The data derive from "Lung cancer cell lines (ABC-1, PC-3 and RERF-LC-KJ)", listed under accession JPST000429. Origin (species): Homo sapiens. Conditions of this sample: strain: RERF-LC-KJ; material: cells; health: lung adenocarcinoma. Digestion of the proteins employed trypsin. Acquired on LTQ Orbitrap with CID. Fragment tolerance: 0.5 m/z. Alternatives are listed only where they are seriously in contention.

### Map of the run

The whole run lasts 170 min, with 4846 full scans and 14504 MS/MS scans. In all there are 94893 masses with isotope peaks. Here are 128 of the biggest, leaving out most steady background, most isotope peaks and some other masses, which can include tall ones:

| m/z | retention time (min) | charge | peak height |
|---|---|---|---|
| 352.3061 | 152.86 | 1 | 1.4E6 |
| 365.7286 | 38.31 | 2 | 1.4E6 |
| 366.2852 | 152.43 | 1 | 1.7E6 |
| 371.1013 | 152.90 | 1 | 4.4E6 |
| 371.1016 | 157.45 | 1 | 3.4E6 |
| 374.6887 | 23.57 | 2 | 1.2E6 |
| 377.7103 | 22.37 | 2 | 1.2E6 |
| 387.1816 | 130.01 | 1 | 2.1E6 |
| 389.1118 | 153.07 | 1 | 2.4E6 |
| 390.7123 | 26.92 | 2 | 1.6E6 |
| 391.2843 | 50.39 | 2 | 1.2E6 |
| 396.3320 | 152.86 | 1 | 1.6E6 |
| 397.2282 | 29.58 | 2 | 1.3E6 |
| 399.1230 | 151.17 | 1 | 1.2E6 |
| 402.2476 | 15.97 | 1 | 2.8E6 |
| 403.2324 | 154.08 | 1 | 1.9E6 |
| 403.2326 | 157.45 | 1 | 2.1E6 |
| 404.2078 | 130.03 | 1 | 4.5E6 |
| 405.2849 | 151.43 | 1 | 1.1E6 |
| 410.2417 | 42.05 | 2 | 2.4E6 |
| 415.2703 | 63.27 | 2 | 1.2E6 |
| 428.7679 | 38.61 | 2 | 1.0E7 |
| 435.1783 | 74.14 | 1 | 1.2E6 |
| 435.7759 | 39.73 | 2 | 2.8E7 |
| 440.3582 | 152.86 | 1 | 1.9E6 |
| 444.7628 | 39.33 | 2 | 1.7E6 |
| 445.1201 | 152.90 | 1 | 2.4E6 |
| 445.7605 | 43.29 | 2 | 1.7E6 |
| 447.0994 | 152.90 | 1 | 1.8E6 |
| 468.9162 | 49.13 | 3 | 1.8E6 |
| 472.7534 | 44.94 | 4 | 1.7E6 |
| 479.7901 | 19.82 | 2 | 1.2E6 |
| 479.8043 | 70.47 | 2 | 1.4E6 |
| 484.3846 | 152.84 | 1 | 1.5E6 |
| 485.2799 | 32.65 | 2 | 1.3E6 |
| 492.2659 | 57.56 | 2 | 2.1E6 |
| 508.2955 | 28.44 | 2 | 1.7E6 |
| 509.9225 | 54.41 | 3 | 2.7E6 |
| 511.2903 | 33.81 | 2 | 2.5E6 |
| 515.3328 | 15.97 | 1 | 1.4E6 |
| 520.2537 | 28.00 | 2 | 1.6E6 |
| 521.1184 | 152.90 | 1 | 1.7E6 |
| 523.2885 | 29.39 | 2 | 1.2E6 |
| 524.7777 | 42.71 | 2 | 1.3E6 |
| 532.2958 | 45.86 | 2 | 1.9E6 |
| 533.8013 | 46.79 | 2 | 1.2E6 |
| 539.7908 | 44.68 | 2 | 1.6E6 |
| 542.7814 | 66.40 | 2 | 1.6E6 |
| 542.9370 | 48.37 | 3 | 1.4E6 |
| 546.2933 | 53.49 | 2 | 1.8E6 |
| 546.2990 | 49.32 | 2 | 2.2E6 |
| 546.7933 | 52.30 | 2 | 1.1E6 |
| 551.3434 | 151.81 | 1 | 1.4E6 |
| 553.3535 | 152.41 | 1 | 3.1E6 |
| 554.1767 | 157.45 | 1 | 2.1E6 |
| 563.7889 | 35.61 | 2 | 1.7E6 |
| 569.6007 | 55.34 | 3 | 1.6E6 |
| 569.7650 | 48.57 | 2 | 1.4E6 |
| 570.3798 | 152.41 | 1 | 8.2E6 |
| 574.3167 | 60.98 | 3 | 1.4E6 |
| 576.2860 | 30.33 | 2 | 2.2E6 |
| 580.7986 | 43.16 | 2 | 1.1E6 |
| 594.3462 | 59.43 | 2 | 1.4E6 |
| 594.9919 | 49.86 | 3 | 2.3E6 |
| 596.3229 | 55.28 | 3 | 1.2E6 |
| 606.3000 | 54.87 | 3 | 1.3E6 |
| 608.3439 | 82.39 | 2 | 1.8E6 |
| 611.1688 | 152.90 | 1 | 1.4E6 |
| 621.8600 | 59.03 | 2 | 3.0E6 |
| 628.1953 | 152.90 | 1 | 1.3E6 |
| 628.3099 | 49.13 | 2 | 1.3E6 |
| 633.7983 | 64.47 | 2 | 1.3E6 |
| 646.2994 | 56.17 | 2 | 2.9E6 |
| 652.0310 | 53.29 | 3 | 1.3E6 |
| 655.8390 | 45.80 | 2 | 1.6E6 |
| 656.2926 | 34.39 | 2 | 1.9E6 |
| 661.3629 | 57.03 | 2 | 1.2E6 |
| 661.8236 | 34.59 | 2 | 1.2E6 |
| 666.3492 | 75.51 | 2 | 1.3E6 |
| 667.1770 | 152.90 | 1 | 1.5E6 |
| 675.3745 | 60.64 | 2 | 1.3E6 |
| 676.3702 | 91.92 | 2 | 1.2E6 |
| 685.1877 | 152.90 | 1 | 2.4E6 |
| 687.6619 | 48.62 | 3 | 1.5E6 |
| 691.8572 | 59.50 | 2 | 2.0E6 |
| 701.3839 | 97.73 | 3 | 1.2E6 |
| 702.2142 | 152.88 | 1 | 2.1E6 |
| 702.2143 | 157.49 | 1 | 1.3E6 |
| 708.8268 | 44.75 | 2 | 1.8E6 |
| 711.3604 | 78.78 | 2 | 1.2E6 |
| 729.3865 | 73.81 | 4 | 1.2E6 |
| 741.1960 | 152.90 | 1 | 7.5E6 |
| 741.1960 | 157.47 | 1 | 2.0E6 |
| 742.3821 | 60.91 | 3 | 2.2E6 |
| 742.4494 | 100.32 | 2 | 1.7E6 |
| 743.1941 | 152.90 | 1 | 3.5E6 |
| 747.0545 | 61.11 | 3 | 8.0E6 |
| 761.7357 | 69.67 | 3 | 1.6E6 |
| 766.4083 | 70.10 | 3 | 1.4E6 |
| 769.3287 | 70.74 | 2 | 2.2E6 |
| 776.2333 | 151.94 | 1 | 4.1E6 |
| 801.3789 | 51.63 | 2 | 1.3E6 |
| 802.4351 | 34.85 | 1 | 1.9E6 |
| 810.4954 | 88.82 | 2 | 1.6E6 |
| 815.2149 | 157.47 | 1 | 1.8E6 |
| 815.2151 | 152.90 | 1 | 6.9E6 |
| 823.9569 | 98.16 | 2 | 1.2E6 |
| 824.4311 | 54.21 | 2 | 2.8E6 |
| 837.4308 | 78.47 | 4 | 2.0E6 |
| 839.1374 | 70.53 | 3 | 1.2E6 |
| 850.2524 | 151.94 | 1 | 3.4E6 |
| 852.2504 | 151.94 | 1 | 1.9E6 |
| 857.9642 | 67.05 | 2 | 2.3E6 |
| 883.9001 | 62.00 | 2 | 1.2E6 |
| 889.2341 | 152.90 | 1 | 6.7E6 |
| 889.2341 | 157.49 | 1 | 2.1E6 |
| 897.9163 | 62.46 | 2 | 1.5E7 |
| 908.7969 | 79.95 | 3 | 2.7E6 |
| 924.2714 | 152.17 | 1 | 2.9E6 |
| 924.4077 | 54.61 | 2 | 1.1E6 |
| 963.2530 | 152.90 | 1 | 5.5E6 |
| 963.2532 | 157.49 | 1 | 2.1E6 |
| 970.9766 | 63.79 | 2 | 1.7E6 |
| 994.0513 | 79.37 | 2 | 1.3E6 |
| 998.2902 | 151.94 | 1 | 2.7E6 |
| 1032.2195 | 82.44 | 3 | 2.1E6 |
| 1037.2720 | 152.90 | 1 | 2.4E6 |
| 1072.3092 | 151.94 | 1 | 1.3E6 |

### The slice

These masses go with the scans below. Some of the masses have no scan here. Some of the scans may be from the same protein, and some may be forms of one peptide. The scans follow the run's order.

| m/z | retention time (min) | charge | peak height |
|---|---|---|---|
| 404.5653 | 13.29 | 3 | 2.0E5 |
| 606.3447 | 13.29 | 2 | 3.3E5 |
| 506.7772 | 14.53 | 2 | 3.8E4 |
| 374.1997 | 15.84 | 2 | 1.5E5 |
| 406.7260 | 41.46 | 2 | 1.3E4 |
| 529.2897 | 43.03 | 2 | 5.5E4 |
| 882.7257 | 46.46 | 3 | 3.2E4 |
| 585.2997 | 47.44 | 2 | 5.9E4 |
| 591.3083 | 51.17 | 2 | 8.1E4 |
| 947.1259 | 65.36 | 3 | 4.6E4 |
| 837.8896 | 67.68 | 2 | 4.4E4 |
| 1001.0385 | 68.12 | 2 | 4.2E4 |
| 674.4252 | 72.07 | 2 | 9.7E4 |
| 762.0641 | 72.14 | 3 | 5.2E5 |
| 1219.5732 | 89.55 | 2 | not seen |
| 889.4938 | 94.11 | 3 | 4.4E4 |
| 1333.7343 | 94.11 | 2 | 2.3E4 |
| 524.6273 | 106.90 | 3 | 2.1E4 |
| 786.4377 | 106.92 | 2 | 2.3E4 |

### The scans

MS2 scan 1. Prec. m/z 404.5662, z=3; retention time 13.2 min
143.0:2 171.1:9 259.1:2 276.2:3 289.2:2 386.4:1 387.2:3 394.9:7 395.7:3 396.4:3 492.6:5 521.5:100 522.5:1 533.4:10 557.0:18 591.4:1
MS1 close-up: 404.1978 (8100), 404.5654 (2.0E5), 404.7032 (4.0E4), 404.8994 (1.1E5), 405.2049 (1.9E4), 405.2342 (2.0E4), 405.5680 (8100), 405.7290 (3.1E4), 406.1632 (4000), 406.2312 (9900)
Peak identities: {"171.1": "b2", "492.6": "y11++", "521.5": "y12++", "533.4": "b13++", "557.0": "y13++"}
Putative peptide: VAGGAAPSKPASAK - 90%
Source protein: Nucleolar and coiled-body phosphoprotein 1 (NOLC1, Q14978)

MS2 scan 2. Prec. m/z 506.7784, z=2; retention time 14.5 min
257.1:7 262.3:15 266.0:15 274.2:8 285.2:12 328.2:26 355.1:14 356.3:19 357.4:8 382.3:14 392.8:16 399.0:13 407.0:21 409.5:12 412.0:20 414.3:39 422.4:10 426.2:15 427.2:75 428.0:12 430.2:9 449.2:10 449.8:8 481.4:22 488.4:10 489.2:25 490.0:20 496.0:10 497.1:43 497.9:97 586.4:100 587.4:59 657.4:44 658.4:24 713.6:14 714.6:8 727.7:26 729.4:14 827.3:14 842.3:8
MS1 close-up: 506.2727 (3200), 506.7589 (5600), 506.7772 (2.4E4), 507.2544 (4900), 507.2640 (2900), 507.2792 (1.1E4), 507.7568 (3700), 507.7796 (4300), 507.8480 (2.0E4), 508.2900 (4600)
Peak identities: {"274.2": "y3", "285.2": "b4", "328.2": "a5", "356.3": "b5", "427.2": "b6", "489.2": "y5", "497.9": "parent-H2O++", "586.4": "y6", "657.4": "y7", "658.4": "y7 iso1", "842.3": "y10"}
Putative peptide: VAGGAAPSKPAS - 99%
Source protein: Nucleolar and coiled-body phosphoprotein 1 (NOLC1, Q14978)

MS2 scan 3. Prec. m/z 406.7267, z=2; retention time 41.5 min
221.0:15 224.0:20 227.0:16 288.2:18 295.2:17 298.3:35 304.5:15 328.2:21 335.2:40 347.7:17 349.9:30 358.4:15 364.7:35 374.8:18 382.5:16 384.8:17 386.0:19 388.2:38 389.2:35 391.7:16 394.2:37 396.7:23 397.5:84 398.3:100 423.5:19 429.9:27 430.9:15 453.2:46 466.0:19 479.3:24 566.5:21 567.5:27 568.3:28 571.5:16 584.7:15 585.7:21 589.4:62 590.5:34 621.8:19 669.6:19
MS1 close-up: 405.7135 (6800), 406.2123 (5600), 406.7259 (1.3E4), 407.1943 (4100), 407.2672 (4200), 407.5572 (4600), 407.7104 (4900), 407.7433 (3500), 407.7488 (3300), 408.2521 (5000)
Peak identities: no assignments
Putative peptide: no confident match

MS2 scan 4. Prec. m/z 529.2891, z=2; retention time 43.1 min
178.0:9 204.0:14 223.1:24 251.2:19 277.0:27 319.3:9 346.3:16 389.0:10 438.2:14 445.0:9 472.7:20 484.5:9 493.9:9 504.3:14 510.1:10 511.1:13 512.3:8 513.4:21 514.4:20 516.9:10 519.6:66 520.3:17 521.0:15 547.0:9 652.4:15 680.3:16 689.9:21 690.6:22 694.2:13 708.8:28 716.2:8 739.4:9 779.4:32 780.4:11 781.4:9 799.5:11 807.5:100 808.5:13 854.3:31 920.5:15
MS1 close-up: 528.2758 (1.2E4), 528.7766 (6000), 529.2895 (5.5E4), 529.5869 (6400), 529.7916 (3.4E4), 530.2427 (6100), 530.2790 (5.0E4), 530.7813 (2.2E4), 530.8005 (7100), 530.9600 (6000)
Peak identities: {"204.0": "y2", "223.1": "a2", "251.2": "b2", "511.1": "b4", "520.3": "parent-H2O++", "547.0": "y5", "694.2": "y6", "739.4": "b6", "807.5": "y7", "808.5": "y7 iso1", "854.3": "b7", "920.5": "y8"}
Putative peptide: HILFVEDGK - 99%
Source protein: AP-1 complex subunit beta-1 (AP1B1, Q10567)

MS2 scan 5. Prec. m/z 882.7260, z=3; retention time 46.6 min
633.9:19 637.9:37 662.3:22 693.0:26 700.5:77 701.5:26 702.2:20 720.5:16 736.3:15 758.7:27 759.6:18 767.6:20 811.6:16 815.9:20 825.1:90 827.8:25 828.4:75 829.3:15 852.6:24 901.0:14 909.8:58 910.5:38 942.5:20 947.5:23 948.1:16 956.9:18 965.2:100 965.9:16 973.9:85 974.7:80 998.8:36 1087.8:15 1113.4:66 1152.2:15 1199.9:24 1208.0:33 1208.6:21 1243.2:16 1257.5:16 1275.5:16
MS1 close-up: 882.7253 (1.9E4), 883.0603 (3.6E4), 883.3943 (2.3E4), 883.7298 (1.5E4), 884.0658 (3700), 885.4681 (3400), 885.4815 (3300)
Peak identities: {"637.9": "b12++", "662.3": "b6-H2O", "693.0": "b13-H2O++", "700.5": "y6", "701.5": "y6 iso1", "702.2": "b13++", "758.7": "b14-H2O++", "767.6": "b14++ or b7", "811.6": "y7-NH3", "825.1": "b15++", "828.4": "y7", "829.3": "y7 iso1", "901.0": "b17-H2O++", "909.8": "b17++", "965.2": "b18-H2O++", "973.9": "b18++", "998.8": "y9", "1208.0": "b22++"}
Putative peptide: DNQHQGSYSEGAQMN[Deamidated]GIQPEEIGR - 65% / DN[Deamidated]QHQGSYSEGAQMNGIQPEEIGR - 15% / other - 20%
These differ only in where the modification sits.
Source protein: General vesicular transport factor p115 (USO1, O60763)

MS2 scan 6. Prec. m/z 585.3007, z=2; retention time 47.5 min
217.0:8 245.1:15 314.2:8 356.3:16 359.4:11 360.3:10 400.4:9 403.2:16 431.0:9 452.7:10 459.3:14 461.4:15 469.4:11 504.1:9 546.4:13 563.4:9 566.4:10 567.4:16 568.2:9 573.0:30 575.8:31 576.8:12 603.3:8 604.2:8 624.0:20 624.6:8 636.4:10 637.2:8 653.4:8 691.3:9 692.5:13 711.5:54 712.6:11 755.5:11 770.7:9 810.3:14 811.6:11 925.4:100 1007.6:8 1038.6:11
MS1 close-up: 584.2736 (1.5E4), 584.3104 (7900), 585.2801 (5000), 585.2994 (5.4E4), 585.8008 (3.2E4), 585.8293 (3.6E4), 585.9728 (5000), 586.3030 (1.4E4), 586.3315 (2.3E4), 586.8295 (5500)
Peak identities: {"217.0": "a2", "245.1": "b2", "356.3": "y3-H2O or y6++", "459.3": "b4", "461.4": "y4", "546.4": "b5", "624.6": "y5", "691.3": "b6-H2O", "711.5": "y6", "712.6": "y6 iso1", "810.3": "y7", "925.4": "y8", "1038.6": "y9"}
Putative peptide: MIDVSYSNIK - 99%
Source protein: Protein transport protein Sec24D (SEC24D, O94855)

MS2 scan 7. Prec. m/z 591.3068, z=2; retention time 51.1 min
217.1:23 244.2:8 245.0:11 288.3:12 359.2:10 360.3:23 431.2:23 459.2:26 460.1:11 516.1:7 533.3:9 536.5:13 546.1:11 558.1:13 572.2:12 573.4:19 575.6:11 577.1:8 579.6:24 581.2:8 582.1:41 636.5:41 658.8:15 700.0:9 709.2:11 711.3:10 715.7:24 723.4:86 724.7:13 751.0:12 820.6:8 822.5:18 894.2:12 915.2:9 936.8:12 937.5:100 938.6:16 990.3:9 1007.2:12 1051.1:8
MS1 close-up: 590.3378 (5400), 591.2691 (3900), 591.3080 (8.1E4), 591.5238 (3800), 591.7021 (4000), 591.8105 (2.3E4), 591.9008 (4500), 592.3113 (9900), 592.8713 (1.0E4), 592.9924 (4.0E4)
Peak identities: {"217.1": "a2", "245.0": "b2", "288.3": "y2", "359.2": "y3", "360.3": "b3", "431.2": "a4", "459.2": "b4", "460.1": "b4 iso1", "546.1": "b5", "582.1": "parent-H2O++", "636.5": "y5", "709.2": "b6", "723.4": "y6", "822.5": "y7", "937.5": "y8", "938.6": "y8 iso1"}
Putative peptide: MIDVSYNAIR - 99%
Source protein: Protein transport protein Sec24C (SEC24C, P53992)

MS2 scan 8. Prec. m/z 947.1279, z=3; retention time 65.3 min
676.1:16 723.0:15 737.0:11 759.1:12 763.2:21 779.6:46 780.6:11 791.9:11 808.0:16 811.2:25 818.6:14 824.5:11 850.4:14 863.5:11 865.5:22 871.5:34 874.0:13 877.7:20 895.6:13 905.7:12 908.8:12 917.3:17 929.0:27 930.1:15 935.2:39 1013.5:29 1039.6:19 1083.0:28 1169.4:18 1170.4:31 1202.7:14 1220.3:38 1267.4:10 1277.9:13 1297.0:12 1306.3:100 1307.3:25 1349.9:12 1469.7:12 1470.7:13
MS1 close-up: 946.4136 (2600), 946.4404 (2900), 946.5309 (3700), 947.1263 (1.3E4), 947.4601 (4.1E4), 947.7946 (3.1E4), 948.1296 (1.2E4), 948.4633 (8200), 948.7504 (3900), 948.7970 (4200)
Peak identities: {"676.1": "b6", "737.0": "y14++", "763.2": "b7", "779.6": "y7", "780.6": "y7 iso1", "850.4": "y8", "863.5": "b16++", "871.5": "y24+++", "1013.5": "y9", "1083.0": "y20++", "1169.4": "y21++", "1220.3": "y22++", "1277.9": "y23++", "1306.3": "y24++"}
Putative peptide: VEGDTC[+71.0371]SLNEFTITGSTYAPIGEVHK - 90%
Source protein: Sarcoplasmic/endoplasmic reticulum calcium ATPase 2 (ATP2A2, P16615)

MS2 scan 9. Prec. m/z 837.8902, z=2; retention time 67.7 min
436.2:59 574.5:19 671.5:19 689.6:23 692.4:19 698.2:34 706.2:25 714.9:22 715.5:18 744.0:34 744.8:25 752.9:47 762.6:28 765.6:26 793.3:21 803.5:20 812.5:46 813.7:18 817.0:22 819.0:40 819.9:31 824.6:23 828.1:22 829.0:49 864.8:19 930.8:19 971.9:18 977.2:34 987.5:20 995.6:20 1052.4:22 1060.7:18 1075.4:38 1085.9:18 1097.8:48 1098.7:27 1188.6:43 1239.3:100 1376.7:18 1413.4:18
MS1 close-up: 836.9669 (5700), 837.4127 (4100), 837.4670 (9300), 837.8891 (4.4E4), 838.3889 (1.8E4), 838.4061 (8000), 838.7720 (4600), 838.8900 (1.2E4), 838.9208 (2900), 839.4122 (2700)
Peak identities: {"436.2": "y3", "698.2": "y5", "752.9": "y12++", "793.3": "y13-H2O++", "829.0": "parent-H2O++", "977.2": "b9", "1075.4": "y8", "1188.6": "y9", "1239.3": "b11", "1376.7": "y11", "1413.4": "b12"}
Putative peptide: AVQGMLDFDYVC[+71.0371]SR - 90%
Source protein: ATP-citrate synthase (ACLY, P53396)

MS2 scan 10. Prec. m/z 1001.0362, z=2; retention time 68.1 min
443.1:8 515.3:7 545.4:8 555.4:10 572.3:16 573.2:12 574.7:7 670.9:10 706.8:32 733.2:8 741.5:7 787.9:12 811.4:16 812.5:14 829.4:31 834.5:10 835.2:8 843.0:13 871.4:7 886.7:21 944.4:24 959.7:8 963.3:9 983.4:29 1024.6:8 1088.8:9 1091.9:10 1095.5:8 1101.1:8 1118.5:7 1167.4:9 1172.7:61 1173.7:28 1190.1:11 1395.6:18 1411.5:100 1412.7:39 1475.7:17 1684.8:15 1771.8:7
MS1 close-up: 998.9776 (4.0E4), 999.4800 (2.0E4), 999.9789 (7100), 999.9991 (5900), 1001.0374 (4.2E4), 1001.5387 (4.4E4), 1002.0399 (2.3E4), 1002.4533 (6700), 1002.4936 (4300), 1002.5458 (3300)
Peak identities: {"572.3": "b6-H2O", "706.8": "y14++", "741.5": "b8-NH3", "811.4": "b9-H2O", "829.4": "b9", "834.5": "y8", "843.0": "b17++", "886.7": "b18++", "944.4": "y9-H2O or y19++", "1167.4": "b12", "1172.7": "y11", "1173.7": "y11 iso1", "1411.5": "y14", "1412.7": "y14 iso1", "1684.8": "b17", "1771.8": "b18"}
Putative peptide: NSFGLAPAAPLQVHAPLSPN - 90%
Source protein: AP-1 complex subunit beta-1 (AP1B1, Q10567)

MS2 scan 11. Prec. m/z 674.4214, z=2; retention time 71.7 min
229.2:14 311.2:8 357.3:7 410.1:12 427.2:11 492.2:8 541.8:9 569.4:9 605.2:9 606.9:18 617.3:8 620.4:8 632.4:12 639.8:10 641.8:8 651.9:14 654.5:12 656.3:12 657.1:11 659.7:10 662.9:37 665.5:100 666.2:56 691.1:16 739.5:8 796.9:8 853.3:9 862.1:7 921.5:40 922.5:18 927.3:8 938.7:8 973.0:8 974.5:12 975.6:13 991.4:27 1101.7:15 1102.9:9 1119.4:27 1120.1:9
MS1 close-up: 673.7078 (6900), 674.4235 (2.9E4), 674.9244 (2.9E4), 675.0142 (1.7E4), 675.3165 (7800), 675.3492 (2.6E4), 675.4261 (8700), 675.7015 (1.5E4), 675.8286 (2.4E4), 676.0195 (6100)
Peak identities: {"229.2": "y2", "311.2": "b3-NH3", "357.3": "y3", "410.1": "b4-NH3", "427.2": "b4", "569.4": "y5", "620.4": "b6-NH3", "665.5": "parent-H2O++", "921.5": "y9", "922.5": "y9 iso1", "974.5": "b10-NH3", "991.4": "b10", "1101.7": "b11-H2O", "1102.9": "b11-H2O iso1", "1119.4": "b11"}
Putative peptide: QAQVPLAAVIKPL - 40% / other - 60%
Source protein: Protein transport protein Sec24C (SEC24C, P53992), if the peptide is right

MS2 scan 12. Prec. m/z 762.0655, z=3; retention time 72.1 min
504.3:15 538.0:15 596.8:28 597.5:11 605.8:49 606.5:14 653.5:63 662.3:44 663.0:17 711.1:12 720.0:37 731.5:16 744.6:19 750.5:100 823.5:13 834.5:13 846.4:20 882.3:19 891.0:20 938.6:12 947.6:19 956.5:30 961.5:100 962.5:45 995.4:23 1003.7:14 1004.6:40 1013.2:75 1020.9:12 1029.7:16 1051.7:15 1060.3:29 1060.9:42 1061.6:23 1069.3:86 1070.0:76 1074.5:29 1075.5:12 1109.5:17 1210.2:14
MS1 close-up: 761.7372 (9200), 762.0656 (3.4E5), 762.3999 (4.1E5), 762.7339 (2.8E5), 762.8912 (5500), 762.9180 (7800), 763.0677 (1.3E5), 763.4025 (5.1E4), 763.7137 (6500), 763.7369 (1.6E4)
Peak identities: {"538.0": "y8++ or b4", "596.8": "b10-H2O++", "605.8": "b10++", "653.5": "b11-H2O++", "662.3": "b11++", "938.6": "y15-H2O++", "947.6": "y15++", "961.5": "y7", "962.5": "y7 iso1", "1013.2": "b16++", "1069.3": "y17++", "1070.0": "b17++", "1074.5": "y8", "1075.5": "y8 iso1"}
Putative peptide: FNEFMTSKPKIHC[+71.0371]FRSLK - 40% / IITHPNFNGNTLDNDIMLIK via the M+1 peak - 25% / other - 35%
More than one sequence is compatible with the scan.
Source protein: Formin-binding protein 1 (FNBP1, Q96RU3), if the peptide is right

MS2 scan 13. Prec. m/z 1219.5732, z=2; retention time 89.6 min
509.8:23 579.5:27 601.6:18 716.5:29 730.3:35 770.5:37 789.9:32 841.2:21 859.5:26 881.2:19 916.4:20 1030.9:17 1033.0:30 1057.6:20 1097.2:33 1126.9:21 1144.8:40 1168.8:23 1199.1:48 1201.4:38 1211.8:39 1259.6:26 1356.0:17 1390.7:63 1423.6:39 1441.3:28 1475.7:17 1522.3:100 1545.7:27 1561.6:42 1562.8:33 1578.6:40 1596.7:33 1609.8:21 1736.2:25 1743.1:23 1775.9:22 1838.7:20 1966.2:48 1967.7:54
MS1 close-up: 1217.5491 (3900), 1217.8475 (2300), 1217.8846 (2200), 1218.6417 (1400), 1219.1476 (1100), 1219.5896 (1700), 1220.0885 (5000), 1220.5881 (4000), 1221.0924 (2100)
Peak identities: {"601.6": "y5", "716.5": "y6", "859.5": "b8-H2O", "916.4": "y8", "1144.8": "y10", "1390.7": "b12-NH3", "1561.6": "y13", "1562.8": "y13 iso1", "1609.8": "b14", "1775.9": "y15"}
Putative peptide: YESVIATLC[+71.0371]ENLDSLDEPEAR - 90%
Source protein: AP-1 complex subunit beta-1 (AP1B1, Q10567)

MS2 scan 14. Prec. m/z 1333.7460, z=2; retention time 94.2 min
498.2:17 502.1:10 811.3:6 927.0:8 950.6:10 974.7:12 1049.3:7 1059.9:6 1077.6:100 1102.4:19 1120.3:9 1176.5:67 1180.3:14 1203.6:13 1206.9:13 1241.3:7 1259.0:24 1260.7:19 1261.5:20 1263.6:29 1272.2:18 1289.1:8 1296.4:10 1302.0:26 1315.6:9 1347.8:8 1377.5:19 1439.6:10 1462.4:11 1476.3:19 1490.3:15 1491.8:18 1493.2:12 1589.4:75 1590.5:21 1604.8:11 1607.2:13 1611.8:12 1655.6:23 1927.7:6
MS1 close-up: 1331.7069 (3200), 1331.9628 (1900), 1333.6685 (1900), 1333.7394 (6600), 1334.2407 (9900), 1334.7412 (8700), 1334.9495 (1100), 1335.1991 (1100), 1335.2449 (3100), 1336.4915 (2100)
Peak identities: {"950.6": "b8", "1049.3": "b9", "1077.6": "y10", "1102.4": "b10-H2O", "1120.3": "b10", "1176.5": "y11", "1203.6": "y23++", "1377.5": "b13", "1589.4": "b15", "1590.5": "b15 iso1", "1927.7": "b18"}
Putative peptide: LFPSQYVDVASLGLVPQLTGGTLYK - 90%
Source protein: Protein transport protein Sec24D (SEC24D, O94855)

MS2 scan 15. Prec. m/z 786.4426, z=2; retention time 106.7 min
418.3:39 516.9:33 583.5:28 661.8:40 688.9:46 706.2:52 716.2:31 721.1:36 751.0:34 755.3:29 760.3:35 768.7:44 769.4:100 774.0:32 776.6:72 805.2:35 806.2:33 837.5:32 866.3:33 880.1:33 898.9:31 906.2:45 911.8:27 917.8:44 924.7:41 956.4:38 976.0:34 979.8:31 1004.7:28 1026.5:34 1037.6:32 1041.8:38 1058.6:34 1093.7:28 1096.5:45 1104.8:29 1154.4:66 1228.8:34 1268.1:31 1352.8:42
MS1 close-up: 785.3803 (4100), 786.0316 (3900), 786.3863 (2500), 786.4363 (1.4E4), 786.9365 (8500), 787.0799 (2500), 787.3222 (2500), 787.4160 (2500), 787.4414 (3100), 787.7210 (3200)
Peak identities: {"418.3": "y3", "837.5": "b8", "866.3": "y7", "1154.4": "b11"}
Putative peptide: PAIVVLLMSMVNER - 55% / other - 45%
Source protein: General vesicular transport factor p115 (USO1, O60763), if the peptide is right

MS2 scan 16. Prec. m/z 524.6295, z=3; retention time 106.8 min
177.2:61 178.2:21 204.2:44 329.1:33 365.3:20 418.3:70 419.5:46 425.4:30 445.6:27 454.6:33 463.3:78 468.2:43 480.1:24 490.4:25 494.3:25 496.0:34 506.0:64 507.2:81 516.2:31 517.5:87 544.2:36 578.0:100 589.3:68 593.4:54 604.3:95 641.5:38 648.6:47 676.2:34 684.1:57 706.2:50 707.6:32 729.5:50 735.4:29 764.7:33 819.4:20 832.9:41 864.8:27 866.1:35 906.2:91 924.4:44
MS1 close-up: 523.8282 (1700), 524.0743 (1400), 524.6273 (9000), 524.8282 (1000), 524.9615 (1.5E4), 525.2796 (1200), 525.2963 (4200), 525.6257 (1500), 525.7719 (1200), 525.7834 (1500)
Peak identities: {"418.3": "y3", "480.1": "b5", "490.4": "y8++", "517.5": "y4", "578.0": "b11++", "593.4": "b6", "735.4": "y6", "819.4": "b8-H2O", "924.4": "b9"}
Putative peptide: PAIVVLLMSMVNER - 99%
Source protein: General vesicular transport factor p115 (USO1, O60763)

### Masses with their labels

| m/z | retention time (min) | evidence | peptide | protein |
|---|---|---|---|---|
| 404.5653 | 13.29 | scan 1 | VAGGAAPSKPASAK | NOLC1 |
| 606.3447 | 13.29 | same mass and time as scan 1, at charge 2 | VAGGAAPSKPASAK | NOLC1 |
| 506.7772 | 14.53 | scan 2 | VAGGAAPSKPAS | NOLC1 |
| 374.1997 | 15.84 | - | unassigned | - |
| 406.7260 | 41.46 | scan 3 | unassigned | - |
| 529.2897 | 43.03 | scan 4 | HILFVEDGK | AP1B1 |
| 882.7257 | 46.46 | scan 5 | DNQHQGSYSEGAQMN[Deamidated]GIQPEEIGR (site uncertain) | USO1 |
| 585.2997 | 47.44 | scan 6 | MIDVSYSNIK | SEC24D |
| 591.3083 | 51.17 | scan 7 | MIDVSYNAIR | SEC24C |
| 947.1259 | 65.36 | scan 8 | VEGDTC[+71.0371]SLNEFTITGSTYAPIGEVHK | ATP2A2 |
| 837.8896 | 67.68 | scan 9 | AVQGMLDFDYVC[+71.0371]SR | ACLY |
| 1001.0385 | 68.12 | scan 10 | NSFGLAPAAPLQVHAPLSPN | AP1B1 |
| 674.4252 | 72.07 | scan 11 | QAQVPLAAVIKPL (only a guess) | SEC24C, if the peptide is right |
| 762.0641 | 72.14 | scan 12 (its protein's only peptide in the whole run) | FNEFMTSKPKIHC[+71.0371]FRSLK (only a guess) | FNBP1, if the peptide is right (rests on one peptide) |
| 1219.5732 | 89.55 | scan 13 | YESVIATLC[+71.0371]ENLDSLDEPEAR | AP1B1 |
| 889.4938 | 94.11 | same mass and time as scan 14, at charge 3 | LFPSQYVDVASLGLVPQLTGGTLYK | SEC24D |
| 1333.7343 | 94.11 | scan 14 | LFPSQYVDVASLGLVPQLTGGTLYK | SEC24D |
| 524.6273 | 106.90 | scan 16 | PAIVVLLMSMVNER | USO1 |
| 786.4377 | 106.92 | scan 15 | PAIVVLLMSMVNER (uncertain) | USO1, if the peptide is right |

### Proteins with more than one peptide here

- Scans 1 and 2: 2 peptides of Nucleolar and coiled-body phosphoprotein 1 (NOLC1, Q14978). These scans cover residues 497-510 of its 699 residues.
- Scans 4, 10 and 13: 3 peptides of AP-1 complex subunit beta-1 (AP1B1, Q10567). These scans cover residues 425-445, 769-788 and 832-840 of its 949 residues.
- Scans 5 and 16: 2 peptides of General vesicular transport factor p115 (USO1, O60763). These scans cover residues 363-376 and 711-734 of its 962 residues. Scan 15 may belong here too.
- Scans 6 and 14: 2 peptides of Protein transport protein Sec24D (SEC24D, O94855). These scans cover residues 445-454 and 636-660 of its 1032 residues.